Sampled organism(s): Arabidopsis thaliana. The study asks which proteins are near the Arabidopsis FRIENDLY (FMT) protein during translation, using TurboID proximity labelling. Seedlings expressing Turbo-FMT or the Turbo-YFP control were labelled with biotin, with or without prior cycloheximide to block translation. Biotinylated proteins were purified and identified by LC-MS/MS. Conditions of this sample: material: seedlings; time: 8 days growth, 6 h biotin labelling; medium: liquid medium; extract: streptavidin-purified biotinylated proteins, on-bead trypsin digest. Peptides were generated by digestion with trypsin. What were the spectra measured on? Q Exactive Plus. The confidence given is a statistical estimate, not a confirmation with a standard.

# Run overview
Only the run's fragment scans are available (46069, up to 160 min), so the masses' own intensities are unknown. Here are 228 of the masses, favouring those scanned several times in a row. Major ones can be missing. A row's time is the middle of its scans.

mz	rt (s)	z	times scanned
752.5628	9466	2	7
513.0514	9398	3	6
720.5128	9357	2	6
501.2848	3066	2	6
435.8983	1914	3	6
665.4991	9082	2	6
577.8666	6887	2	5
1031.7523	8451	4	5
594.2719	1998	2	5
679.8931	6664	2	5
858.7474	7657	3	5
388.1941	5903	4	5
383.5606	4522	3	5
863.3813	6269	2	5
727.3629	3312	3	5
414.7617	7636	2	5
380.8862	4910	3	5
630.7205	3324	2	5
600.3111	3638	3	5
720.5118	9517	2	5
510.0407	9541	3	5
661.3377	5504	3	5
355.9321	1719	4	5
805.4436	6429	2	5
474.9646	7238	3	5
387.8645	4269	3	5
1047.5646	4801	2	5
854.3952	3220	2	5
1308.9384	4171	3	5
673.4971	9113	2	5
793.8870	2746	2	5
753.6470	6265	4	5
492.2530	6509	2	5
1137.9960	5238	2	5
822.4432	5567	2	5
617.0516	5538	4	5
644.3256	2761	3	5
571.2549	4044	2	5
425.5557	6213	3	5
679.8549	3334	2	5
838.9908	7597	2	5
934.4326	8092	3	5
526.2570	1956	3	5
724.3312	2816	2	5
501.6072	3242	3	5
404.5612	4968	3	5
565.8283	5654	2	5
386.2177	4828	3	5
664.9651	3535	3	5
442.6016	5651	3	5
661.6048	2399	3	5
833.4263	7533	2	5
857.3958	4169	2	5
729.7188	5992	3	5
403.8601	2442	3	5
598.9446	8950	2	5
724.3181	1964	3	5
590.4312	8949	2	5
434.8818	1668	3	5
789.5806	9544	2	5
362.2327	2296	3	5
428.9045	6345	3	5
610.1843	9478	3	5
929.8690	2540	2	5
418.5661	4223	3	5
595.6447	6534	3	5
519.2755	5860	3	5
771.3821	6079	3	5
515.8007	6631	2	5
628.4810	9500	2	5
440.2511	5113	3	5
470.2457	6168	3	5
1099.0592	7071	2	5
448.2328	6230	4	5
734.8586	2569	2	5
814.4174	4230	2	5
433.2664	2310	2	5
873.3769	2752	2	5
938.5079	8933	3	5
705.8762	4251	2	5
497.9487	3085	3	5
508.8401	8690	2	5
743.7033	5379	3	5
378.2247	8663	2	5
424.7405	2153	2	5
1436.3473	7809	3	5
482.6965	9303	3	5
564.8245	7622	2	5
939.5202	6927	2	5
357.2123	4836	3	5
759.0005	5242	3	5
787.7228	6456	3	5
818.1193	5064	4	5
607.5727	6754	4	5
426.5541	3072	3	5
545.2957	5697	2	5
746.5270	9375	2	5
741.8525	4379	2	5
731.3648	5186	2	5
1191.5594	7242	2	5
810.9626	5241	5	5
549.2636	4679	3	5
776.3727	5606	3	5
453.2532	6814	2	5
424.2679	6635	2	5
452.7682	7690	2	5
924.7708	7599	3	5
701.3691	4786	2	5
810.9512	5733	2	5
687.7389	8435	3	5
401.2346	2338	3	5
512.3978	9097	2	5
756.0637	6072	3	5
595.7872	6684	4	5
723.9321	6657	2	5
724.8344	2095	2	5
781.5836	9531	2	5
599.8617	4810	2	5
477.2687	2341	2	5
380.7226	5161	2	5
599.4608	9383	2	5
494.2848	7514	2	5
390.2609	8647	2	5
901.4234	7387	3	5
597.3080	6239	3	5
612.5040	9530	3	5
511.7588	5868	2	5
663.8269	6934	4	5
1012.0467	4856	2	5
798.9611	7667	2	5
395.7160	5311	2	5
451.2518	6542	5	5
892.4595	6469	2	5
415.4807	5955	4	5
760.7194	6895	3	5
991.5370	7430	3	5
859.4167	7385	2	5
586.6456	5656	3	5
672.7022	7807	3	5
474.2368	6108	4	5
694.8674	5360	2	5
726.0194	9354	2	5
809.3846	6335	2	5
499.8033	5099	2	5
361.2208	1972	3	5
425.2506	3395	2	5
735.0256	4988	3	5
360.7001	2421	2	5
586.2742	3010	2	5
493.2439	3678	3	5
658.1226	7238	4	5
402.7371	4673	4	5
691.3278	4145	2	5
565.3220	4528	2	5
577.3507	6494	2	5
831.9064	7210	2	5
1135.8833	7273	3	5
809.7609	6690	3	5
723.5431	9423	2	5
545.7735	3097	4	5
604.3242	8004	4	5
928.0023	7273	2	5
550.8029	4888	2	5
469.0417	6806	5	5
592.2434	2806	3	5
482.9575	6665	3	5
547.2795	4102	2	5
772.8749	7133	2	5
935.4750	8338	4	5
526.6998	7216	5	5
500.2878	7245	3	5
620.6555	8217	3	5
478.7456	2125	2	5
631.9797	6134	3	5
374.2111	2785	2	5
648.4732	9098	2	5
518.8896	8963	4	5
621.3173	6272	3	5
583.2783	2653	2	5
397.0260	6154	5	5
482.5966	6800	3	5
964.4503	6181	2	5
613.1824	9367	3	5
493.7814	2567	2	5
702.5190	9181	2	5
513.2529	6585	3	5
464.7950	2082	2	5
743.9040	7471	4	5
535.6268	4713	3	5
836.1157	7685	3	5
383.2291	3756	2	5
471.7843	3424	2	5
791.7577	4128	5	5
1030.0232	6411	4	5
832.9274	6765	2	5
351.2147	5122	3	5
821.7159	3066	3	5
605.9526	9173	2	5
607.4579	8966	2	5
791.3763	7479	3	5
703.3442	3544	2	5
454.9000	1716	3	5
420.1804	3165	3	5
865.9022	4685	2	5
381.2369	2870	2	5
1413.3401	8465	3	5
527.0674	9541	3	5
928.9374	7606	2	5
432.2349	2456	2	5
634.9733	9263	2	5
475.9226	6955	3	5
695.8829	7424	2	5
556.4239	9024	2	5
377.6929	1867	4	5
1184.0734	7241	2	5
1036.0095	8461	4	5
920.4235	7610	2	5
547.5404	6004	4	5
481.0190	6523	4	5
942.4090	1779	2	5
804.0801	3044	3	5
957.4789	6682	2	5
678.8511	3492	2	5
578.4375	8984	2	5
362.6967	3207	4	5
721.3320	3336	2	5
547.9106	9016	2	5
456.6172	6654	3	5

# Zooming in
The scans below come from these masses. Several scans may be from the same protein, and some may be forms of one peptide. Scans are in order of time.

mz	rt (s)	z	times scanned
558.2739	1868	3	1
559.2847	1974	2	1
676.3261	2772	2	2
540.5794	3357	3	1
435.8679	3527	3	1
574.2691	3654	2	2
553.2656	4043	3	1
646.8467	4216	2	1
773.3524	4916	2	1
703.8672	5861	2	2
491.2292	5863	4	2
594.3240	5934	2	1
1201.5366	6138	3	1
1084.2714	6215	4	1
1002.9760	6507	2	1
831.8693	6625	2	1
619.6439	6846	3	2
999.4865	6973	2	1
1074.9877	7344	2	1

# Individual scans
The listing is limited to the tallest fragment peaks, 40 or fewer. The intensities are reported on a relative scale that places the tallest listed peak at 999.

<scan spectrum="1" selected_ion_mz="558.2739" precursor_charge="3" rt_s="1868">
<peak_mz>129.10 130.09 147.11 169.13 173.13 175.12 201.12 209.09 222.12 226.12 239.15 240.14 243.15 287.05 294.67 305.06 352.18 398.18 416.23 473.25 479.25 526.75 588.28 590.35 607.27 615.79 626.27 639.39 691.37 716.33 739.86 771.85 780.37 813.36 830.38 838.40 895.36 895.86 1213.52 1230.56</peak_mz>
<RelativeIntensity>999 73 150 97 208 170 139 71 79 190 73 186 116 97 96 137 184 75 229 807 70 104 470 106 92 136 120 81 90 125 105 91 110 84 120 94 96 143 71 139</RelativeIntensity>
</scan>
Best hit: LSNKPVGM(+15.99)NQDGPGSR
Assignment confidence: confident, 99%
Source protein: Ethylene-insensitive protein 2 (EIN2, Q9S814)
Peak annotations: 473.25 [y5] | 588.28 [y6] | 416.23 [y4] | 173.13 [a2] | 175.12 [y1] | 201.12 [b2] | 1230.56 [y12] | 615.79 [y12++] | 716.33 [y7] | 830.38 [y8] | 243.15 [internal-NK] | 780.37 [y15++] | 607.27 [y12-NH3++] | 771.85 [y15-NH3++] | 813.36 [y8-NH3] | 639.39 [b6] | 1213.52 [y12-NH3] | 479.25 [b9++]

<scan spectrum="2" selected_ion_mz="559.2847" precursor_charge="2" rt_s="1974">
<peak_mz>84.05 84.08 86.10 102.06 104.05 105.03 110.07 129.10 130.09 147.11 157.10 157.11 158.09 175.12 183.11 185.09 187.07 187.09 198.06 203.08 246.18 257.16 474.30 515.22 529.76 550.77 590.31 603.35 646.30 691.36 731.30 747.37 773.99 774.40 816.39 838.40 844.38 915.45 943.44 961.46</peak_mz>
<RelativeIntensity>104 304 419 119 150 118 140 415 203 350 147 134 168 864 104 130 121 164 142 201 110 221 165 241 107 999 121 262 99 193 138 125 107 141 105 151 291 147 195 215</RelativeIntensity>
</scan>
Best hit: RNEDESIVR
Assignment confidence: confident, 99%
Source protein: Ethylene-insensitive protein 2 (EIN2, Q9S814)
Peak annotations: 550.77 [prec-NH3++] | 175.12 [y1] | 86.10 [Imm-L/I] | 844.38 [b7] | 603.35 [y5] | 515.22 [b4] | 257.16 [y2-NH3] | 961.46 [y8] | 943.44 [b8] | 158.09 [y1-NH3] | 474.30 [y4] | 915.45 [a8] | 731.30 [b6] | 157.11 [y1-H2O] | 102.06 [Imm-E] | 84.05 [Imm-E-H2O]

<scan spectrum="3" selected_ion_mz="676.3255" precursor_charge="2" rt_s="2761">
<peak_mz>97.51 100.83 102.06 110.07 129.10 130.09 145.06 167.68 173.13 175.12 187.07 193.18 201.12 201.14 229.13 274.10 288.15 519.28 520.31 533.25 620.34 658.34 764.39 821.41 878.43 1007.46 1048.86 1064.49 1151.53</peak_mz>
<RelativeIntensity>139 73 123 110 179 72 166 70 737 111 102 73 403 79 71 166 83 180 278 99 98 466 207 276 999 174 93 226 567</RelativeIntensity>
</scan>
Best hit: SLSGEGGSGTGSLSR
Assignment confidence: confident, 99%
Source protein: Ethylene-insensitive protein 2 (EIN2, Q9S814)
Peak annotations: 878.43 [y10] | 173.13 [a2] | 1151.53 [y13] | 201.12 [b2] | 821.41 [y9] | 1064.49 [y12] | 764.39 [y8] | 519.28 [y5] | 1007.46 [y11] | 274.10 [internal-SGE] | 145.06 [internal-SG] | 102.06 [Imm-E] | 175.12 [y1] | 187.07 [internal-GE] | 620.34 [y6] | 288.15 [b3]

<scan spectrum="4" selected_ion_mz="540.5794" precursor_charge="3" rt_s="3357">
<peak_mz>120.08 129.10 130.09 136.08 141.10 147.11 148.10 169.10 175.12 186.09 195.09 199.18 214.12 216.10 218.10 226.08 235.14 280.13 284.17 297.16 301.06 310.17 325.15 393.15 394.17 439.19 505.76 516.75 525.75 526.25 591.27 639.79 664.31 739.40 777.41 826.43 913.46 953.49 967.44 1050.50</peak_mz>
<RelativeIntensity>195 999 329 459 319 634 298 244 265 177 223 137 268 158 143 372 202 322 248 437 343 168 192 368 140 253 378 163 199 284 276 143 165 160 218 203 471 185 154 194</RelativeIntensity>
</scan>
Best hit: (-17.03)-QNVNMGSEINHEHK
Assignment confidence: confident, 99%
Source protein: a variant or close relative of At1g29350/F15D2_27 (Q8W0Z3)
Peak annotations: 129.10 [y1-H2O] | 147.11 [y1] | 297.16 [a3] | 226.08 [b2] | 130.09 [y1-NH3] | 591.27 [y10++] | 439.19 [b4] | 284.17 [y2] | 777.41 [y6] | 525.75 [y9++] | 1050.50 [y9] | 325.15 [b3] | 664.31 [y5] | 516.75 [y9-H2O++]

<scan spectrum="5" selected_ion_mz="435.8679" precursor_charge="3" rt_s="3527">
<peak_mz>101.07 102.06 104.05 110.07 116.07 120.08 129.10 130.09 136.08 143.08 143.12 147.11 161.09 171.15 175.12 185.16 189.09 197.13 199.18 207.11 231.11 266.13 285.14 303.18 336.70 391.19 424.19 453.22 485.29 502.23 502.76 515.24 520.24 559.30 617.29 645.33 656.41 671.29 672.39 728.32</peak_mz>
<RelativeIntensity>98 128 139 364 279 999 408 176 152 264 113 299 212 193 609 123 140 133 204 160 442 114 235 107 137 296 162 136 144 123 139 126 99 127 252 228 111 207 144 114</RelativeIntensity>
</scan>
Best hit: EFFHQPESER
Assignment confidence: confident, 99%
Source protein: Protein DMR6-LIKE OXYGENASE 1 (DLO1, Q9ZSA8)
Peak annotations: 120.08 [Imm-F] | 175.12 [y1] | 110.07 [Imm-H] | 391.19 [y3] | 617.29 [y5] | 285.14 [internal-FH] | 671.29 [b5-H2O] | 424.19 [b3] | 102.06 [a1] | 515.24 [y8++] | 502.23 [y4-H2O] | 728.32 [y6-NH3] | 266.13 [internal-HQ] | 520.24 [y4] | 101.07 [Imm-Q]

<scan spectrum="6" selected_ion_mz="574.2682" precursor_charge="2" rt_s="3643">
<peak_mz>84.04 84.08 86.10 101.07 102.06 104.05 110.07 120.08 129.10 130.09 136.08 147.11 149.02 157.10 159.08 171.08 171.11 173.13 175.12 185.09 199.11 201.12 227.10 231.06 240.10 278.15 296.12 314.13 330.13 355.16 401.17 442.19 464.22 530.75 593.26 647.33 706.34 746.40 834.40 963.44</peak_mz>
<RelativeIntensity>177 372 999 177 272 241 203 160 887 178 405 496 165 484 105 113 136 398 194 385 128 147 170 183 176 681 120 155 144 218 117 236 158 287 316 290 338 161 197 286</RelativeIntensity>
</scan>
Best hit: SPEQIEADMK
Assignment confidence: confident, 99%
Source protein: ATP-dependent Clp protease proteolytic subunit-related protein 4, chloroplastic (CLPR4, Q8LB10)
Peak annotations: 86.10 [Imm-L/I] | 129.10 [y1-H2O] | 278.15 [y2] | 147.11 [y1] | 157.10 [a2] | 185.09 [b2] | 84.08 [Imm-K-NH3] | 706.34 [y6] | 593.26 [y5] | 530.75 [y9++] | 963.44 [y8] | 102.06 [Imm-E] | 104.05 [Imm-M] | 442.19 [b4] | 355.16 [internal-PEQ] | 834.40 [y7] | 130.09 [y1-NH3] | 101.07 [Imm-Q] | 84.04 [Imm-E-H2O] | 227.10 [internal-PE] | 464.22 [y4] | 314.13 [b3] | 199.11 [internal-PE-CO] | 296.12 [b3-H2O]

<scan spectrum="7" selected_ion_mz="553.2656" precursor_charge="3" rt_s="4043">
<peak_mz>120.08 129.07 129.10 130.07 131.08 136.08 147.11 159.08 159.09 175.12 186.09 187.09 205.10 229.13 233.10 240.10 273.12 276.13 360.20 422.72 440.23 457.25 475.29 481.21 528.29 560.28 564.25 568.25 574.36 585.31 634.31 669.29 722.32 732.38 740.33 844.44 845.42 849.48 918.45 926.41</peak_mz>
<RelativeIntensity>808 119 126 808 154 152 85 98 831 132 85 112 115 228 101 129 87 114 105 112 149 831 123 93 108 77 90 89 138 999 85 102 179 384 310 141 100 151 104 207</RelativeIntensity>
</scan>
Best hit: SASGHQTAWFGAPGQR
Assignment confidence: confident, 99%
Source protein: At1g29350/F15D2_27 (Q8W0Z3)
Peak annotations: 585.31 [y6] | 457.25 [y4] | 159.09 [Imm-W] | 120.08 [Imm-F] | 732.38 [y7] | 740.33 [b8] | 229.13 [y4++] | 926.41 [b9] | 722.32 [b8-H2O] | 131.08 [a2] | 440.23 [y4-NH3] | 175.12 [y1] | 129.07 [internal-GA] | 205.10 [internal-FG] | 276.13 [internal-FGA] | 528.29 [y5] | 360.20 [y3] | 918.45 [y8] | 669.29 [b7] | 159.08 [b2] | 568.25 [b6] | 186.09 [internal-GQ]

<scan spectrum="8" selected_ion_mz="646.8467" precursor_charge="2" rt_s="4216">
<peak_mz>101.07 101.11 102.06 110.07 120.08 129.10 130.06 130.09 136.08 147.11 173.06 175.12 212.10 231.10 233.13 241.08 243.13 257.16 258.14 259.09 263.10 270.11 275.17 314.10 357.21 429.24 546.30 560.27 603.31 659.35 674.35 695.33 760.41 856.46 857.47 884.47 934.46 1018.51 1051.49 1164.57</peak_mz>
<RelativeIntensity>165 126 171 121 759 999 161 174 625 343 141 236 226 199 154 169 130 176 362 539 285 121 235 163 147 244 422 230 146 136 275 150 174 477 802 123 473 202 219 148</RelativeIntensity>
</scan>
Best hit: KLDQLFGTDQK
Assignment confidence: confident, 99%
Source protein: Ethylene-insensitive protein 2 (EIN2, Q9S814)
Peak annotations: 129.10 [y1-H2O] | 120.08 [Imm-F] | 258.14 [y2-NH3] | 147.11 [y1] | 275.17 [y2] | 1051.49 [y9] | 1018.51 [b9] | 257.16 [y2-H2O] | 130.09 [y1-NH3] | 101.07 [Imm-Q] | 695.33 [y6] | 1164.57 [y10] | 357.21 [b3] | 101.11 [a1]

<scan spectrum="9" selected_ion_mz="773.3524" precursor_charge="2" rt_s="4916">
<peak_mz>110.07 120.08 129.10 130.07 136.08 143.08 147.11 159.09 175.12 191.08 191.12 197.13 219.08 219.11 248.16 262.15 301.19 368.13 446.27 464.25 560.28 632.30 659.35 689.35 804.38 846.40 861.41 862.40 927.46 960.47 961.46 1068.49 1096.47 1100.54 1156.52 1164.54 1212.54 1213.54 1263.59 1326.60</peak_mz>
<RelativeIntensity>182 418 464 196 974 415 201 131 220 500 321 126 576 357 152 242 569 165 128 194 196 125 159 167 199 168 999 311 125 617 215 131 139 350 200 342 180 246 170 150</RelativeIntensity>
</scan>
Best hit: FAYGM(+15.99)VGDNEAISR
Assignment confidence: confident, 99%
Source protein: Exocyst subunit Exo70 family protein (AT9943_LOCUS22623, A0A7G2FNS0)
Peak annotations: 861.41 [y8] | 136.08 [Imm-Y] | 960.47 [y9] | 120.08 [Imm-F] | 219.11 [b2] | 1100.54 [y11-CH4SO] | 1164.54 [y11] | 191.12 [a2] | 262.15 [y2] | 175.12 [y1] | 804.38 [y7] | 1263.59 [y12-CH4SO] | 689.35 [y6] | 368.13 [internal-YGM(+15.99)] | 446.27 [y4]

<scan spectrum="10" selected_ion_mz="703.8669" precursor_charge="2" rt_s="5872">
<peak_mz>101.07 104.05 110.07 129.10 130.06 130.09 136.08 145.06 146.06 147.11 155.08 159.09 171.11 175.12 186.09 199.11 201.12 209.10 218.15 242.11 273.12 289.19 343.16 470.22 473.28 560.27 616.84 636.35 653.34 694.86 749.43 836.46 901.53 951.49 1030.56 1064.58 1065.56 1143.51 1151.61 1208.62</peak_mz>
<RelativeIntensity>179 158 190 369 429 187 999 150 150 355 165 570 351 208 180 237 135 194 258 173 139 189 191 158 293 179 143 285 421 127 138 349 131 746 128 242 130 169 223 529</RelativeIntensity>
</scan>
Best hit: TPGSIDSLYGLQR
Assignment confidence: confident, 99%
Source protein: Ethylene-insensitive protein 2 (EIN2, Q9S814)
Peak annotations: 136.08 [Imm-Y] | 951.49 [y8] | 1208.62 [y11] | 653.34 [y12++] | 171.11 [a2] | 836.46 [y7] | 473.28 [y4] | 636.35 [y5] | 1064.58 [y9] | 199.11 [b2] | 1151.61 [y10] | 175.12 [y1] | 343.16 [b4] | 101.07 [Imm-Q] | 242.11 [internal-PGS] | 155.08 [internal-PG] | 470.22 [internal-PGSID] | 145.06 [internal-GS] | 749.43 [y6] | 201.12 [internal-SI] | 694.86 [prec-H2O++]

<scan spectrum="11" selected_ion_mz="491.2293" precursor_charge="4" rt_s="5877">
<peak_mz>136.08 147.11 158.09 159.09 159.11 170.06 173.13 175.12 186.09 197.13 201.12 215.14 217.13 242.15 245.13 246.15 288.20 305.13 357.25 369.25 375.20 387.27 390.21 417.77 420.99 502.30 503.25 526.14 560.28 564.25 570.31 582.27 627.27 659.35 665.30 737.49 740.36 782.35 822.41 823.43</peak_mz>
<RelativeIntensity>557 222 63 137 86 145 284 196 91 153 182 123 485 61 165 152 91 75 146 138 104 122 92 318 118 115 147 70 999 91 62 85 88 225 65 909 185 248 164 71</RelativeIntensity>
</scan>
Best hit: unknown

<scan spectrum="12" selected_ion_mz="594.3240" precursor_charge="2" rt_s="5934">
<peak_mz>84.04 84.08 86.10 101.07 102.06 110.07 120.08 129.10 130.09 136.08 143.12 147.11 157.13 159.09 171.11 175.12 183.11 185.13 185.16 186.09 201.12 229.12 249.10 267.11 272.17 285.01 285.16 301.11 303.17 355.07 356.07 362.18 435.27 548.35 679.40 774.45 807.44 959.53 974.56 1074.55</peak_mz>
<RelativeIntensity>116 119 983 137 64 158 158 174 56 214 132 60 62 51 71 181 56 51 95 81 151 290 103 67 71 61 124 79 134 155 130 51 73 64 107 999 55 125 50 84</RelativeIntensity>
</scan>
Best hit: LDGQPELFIR
Assignment confidence: confident, 99%
Source protein: Heat shock protein 90-1 (HSP90-1, P27323)
Peak annotations: 774.45 [y6] | 86.10 [Imm-L/I] | 229.12 [b2] | 175.12 [y1] | 120.08 [Imm-F] | 201.12 [a2] | 101.07 [Imm-Q] | 959.53 [y8] | 84.04 [Imm-E-H2O] | 1074.55 [y9] | 186.09 [internal-GQ] | 301.11 [internal-DGQ] | 435.27 [y3] | 102.06 [Imm-E] | 548.35 [y4]

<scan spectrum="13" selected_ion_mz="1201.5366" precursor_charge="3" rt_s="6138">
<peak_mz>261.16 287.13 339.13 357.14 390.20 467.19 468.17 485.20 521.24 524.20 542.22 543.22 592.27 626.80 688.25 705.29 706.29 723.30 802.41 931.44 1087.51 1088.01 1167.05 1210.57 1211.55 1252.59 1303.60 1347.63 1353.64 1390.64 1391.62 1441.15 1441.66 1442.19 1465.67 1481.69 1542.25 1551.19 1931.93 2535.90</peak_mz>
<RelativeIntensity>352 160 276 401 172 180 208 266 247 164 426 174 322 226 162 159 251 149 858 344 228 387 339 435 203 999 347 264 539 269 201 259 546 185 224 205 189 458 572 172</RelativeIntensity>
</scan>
Best hit: ESGTQGYTSSWSSASGVANTYQTPHSEPIAMENK
Assignment confidence: probable, 90%
Source protein: At1g29350/F15D2_27 (Q8W0Z3)
Peak annotations: 1252.59 [y11] | 802.41 [y7] | 1353.64 [y12] | 542.22 [b6-H2O] | 357.14 [b4-H2O] | 1088.01 [y20++ M+1] | 261.16 [y2] | 931.44 [y8] | 592.27 [y5] | 485.20 [b5-H2O] | 521.24 [y4] | 1087.51 [y20++] | 626.80 [y11++] | 1481.69 [y13] | 390.20 [y3] | 287.13 [internal-GTQ] | 705.29 [b7-H2O] | 723.30 [b7]

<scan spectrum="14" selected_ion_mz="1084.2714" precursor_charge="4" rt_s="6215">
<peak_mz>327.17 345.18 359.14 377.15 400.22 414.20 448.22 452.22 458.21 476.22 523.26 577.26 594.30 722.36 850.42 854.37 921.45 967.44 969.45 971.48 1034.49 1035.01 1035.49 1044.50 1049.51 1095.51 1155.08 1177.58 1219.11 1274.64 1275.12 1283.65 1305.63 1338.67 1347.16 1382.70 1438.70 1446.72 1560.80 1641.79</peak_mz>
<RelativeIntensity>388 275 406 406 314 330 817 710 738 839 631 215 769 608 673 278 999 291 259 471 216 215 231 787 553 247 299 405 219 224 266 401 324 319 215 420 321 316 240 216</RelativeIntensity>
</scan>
Best hit: TMSGVPTNTYYNLQAQQQLQLQHQQQQQQAQQAAGGYR
Assignment confidence: probable, 90%
Source protein: At1g29350/F15D2_27 (Q8W0Z3)
Peak annotations: 921.45 [y9] | 476.22 [b5] | 448.22 [a5] | 594.30 [y6] | 458.21 [b5-H2O] | 452.22 [y4] | 850.42 [y8] | 523.26 [y5] | 722.36 [y7] | 1049.51 [y10] | 1382.70 [y24++] | 359.14 [b4-H2O] | 377.15 [b4] | 1177.58 [y11] | 414.20 [internal-PTNT] | 1305.63 [y12] | 1338.67 [y23-NH3++] | 1446.72 [y25++] | 1155.08 [y20++] | 969.45 [y17-NH3++] | 1219.11 [y21++] | 1641.79 [y28++] | 1034.49 [y18++] | 1347.16 [y23++] | 577.26 [internal-PTNTY]

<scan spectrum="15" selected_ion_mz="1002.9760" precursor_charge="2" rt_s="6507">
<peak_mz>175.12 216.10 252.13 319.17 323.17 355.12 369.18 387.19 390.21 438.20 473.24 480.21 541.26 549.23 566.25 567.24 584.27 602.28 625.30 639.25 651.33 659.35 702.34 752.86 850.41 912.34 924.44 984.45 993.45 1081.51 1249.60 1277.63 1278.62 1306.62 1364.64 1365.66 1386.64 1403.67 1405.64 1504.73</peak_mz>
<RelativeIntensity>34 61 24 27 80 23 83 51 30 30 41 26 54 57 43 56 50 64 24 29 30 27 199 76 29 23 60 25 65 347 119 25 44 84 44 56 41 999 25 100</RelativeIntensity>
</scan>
Best hit: SQN(+0.98)GLTPGPAPGFENFAGSR
Assignment confidence: probable, 95%
Source protein: Ethylene-insensitive protein 2 (EIN2, Q9S814)
Peak annotations: 1403.67 [y14] | 1081.51 [y10] | 702.34 [y14++] | 1249.60 [y12] | 1504.73 [y15] | 1306.62 [y13] | 323.17 [internal-PGPA] | 752.86 [y15++] | 602.28 [b6] | 216.10 [b2] | 924.44 [b10] | 541.26 [y10++] | 387.19 [internal-N(+0.98)GLT] | 584.27 [b6-H2O] | 1386.64 [y14-NH3] | 175.12 [y1] | 651.33 [y6] | 390.21 [y4] | 319.17 [y3] | 984.45 [y9] | 252.13 [internal-PGP] | 625.30 [y12++]

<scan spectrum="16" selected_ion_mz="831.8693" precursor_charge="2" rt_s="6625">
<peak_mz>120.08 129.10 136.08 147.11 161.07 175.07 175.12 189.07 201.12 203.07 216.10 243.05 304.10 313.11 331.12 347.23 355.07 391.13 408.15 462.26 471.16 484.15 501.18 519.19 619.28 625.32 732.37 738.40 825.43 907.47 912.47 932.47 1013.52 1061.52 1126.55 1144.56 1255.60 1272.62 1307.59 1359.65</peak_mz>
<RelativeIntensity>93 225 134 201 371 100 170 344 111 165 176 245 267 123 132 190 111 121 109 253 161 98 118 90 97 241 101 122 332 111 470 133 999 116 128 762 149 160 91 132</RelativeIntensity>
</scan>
Best hit: GMDSQMTSSLYDSLK
Assignment confidence: confident, 99%
Source protein: Ethylene-insensitive protein 2 (EIN2, Q9S814)
Peak annotations: 1013.52 [y9] | 1144.56 [y10] | 912.47 [y8] | 161.07 [a2] | 189.07 [b2] | 825.43 [y7] | 304.10 [b3] | 462.26 [y4] | 625.32 [y5] | 129.10 [y1-H2O] | 147.11 [y1] | 347.23 [y3] | 216.10 [internal-SQ] | 203.07 [internal-DS] | 1272.62 [y11] | 1255.60 [y11-NH3] | 136.08 [Imm-Y] | 331.12 [internal-DSQ] | 1359.65 [y12] | 1126.55 [y10-H2O] | 313.11 [internal-DSQ-H2O] | 738.40 [y6] | 391.13 [b4] | 501.18 [b5-H2O] | 201.12 [internal-SL] | 175.07 [internal-SS] | 519.19 [b5]

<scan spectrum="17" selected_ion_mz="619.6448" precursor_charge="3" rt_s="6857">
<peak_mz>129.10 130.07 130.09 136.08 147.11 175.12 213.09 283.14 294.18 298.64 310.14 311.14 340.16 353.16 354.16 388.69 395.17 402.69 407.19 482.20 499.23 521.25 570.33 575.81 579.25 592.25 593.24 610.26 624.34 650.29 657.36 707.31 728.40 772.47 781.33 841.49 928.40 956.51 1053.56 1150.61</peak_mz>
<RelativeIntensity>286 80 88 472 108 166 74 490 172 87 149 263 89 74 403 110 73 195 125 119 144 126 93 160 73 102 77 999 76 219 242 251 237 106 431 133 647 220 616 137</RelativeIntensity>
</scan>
Best hit: GSAHEQPPPDLASYLFK
Assignment confidence: confident, 99%
Source protein: ATP-dependent Clp protease proteolytic subunit-related protein 4, chloroplastic (CLPR4, Q8LB10)
Peak annotations: 610.26 [b6] | 1053.56 [y9] | 136.08 [Imm-Y] | 354.16 [b7++] | 129.10 [y1-H2O] | 707.31 [b7] | 657.36 [y5] | 728.40 [y6] | 956.51 [y8] | 402.69 [b8++] | 294.18 [y2] | 575.81 [y10++] | 310.14 [internal-PPD] | 1150.61 [y10] | 841.49 [y7] | 407.19 [internal-PPPD] | 482.20 [b5] | 147.11 [y1] | 592.25 [b6-H2O] | 570.33 [y4] | 130.09 [y1-NH3] | 593.24 [b6-NH3] | 624.34 [y11++] | 353.16 [b4] | 213.09 [internal-PD] | 395.17 [internal-HEQ]

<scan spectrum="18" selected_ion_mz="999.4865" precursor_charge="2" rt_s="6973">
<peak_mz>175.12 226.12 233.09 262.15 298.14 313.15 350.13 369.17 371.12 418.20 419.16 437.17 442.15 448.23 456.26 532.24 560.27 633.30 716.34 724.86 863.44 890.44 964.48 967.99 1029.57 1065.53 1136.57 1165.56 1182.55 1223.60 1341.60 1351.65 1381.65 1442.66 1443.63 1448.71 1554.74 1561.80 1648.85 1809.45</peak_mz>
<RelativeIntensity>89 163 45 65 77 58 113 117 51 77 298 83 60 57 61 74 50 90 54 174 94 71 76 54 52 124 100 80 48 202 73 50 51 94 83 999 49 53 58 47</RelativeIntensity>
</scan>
Best hit: DAYSLPQSATTGTGSLWSR
Assignment confidence: confident, 99%
Source protein: Ethylene-insensitive protein 2 (EIN2, Q9S814)
Peak annotations: 1448.71 [y14] | 419.16 [b4-H2O] | 1223.60 [y12] | 724.86 [y14++] | 226.12 [internal-PQ] | 1065.53 [y10] | 350.13 [b3] | 1136.57 [y11] | 863.44 [y8] | 175.12 [y1] | 437.17 [b4] | 964.48 [y9] | 532.24 [b5-H2O] | 262.15 [y2] | 448.23 [y3] | 716.34 [y14-NH3++] | 1561.80 [y15] | 560.27 [y11-NH3++] | 1351.65 [y13]

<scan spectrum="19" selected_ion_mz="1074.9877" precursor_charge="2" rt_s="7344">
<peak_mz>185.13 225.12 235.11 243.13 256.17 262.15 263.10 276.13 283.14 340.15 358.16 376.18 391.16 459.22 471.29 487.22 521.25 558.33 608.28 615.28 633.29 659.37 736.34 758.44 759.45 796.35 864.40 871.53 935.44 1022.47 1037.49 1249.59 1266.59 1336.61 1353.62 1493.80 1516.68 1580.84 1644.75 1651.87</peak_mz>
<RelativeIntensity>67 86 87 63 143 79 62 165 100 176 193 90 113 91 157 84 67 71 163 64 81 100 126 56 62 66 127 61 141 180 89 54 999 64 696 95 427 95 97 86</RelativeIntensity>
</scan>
Best hit: ELDFQYSPFSAQQSMQSR
Assignment confidence: confident, 99%
Source protein: At1g29350/F15D2_27 (Q8W0Z3)
Peak annotations: 1266.59 [y11] | 1353.62 [y12] | 1516.68 [y13] | 358.16 [b3] | 1022.47 [y9] | 340.15 [b3-H2O] | 276.13 [internal-FQ] | 608.28 [y5] | 935.44 [y8] | 864.40 [y7] | 736.34 [y6] | 391.16 [internal-DFQ] | 1644.75 [y14] | 235.11 [internal-FS] | 225.12 [b2-H2O] | 487.22 [b4-H2O] | 633.29 [b5] | 262.15 [y2] | 521.25 [y4] | 796.35 [b6] | 615.28 [b5-H2O] | 243.13 [b2] | 263.10 [internal-DF]
Probably mixed in: LAALEASGSTNYVLVTSPAVGK/2 at m/z 1074.58, with 185.13 [b2] | 256.17 [b3] | 471.29 [y5] | 558.33 [y6] | 659.37 [y7] | 758.44 [y8] | 871.53 [y9]

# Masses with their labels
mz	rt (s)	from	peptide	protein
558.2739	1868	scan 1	LSNKPVGM(+15.99)NQDGPGSR	EIN2
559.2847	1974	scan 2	RNEDESIVR	EIN2
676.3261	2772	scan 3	SLSGEGGSGTGSLSR	EIN2
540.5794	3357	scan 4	(-17.03)-QNVNMGSEINHEHK	a variant or close relative of At1g29350/F15D2_27 (Q8W0Z3)
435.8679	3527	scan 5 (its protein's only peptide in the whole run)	EFFHQPESER	DLO1 (rests on one peptide)
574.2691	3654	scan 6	SPEQIEADMK	CLPR4
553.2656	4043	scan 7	SASGHQTAWFGAPGQR	At1g29350/F15D2_27 (Q8W0Z3)
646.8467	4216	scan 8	KLDQLFGTDQK	EIN2
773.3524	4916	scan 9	FAYGM(+15.99)VGDNEAISR	Exocyst subunit Exo70 family protein (A0A7G2FNS0)
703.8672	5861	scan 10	TPGSIDSLYGLQR	EIN2
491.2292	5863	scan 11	not assigned	-
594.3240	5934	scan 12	LDGQPELFIR	HSP90-1
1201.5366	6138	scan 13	ESGTQGYTSSWSSASGVANTYQTPHSEPIAMENK	At1g29350/F15D2_27 (Q8W0Z3)
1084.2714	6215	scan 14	TMSGVPTNTYYNLQAQQQLQLQHQQQQQQAQQAAGGYR	At1g29350/F15D2_27 (Q8W0Z3)
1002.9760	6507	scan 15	SQN(+0.98)GLTPGPAPGFENFAGSR	EIN2
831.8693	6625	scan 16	GMDSQMTSSLYDSLK	EIN2
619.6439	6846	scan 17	GSAHEQPPPDLASYLFK	CLPR4
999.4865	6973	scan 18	DAYSLPQSATTGTGSLWSR	EIN2
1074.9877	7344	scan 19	ELDFQYSPFSAQQSMQSR	At1g29350/F15D2_27 (Q8W0Z3)

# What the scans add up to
- Scans 1, 2, 3, 8, 10, 15, 16 and 18: 8 peptides of Ethylene-insensitive protein 2 (EIN2, Q9S814). These scans cover residues 498-506, 648-662, 700-710, 736-750, 754-766, 871-890, 996-1014 and 1269-1284 of its 1294 residues.
- Scans 4, 7, 13, 14 and 19: 5 peptides of At1g29350/F15D2_27 (Q8W0Z3) or of its close relatives.
- Scans 6 and 17: 2 peptides of ATP-dependent Clp protease proteolytic subunit-related protein 4, chloroplastic (CLPR4, Q8LB10). These scans cover residues 96-112 and 255-264 of its 305 residues.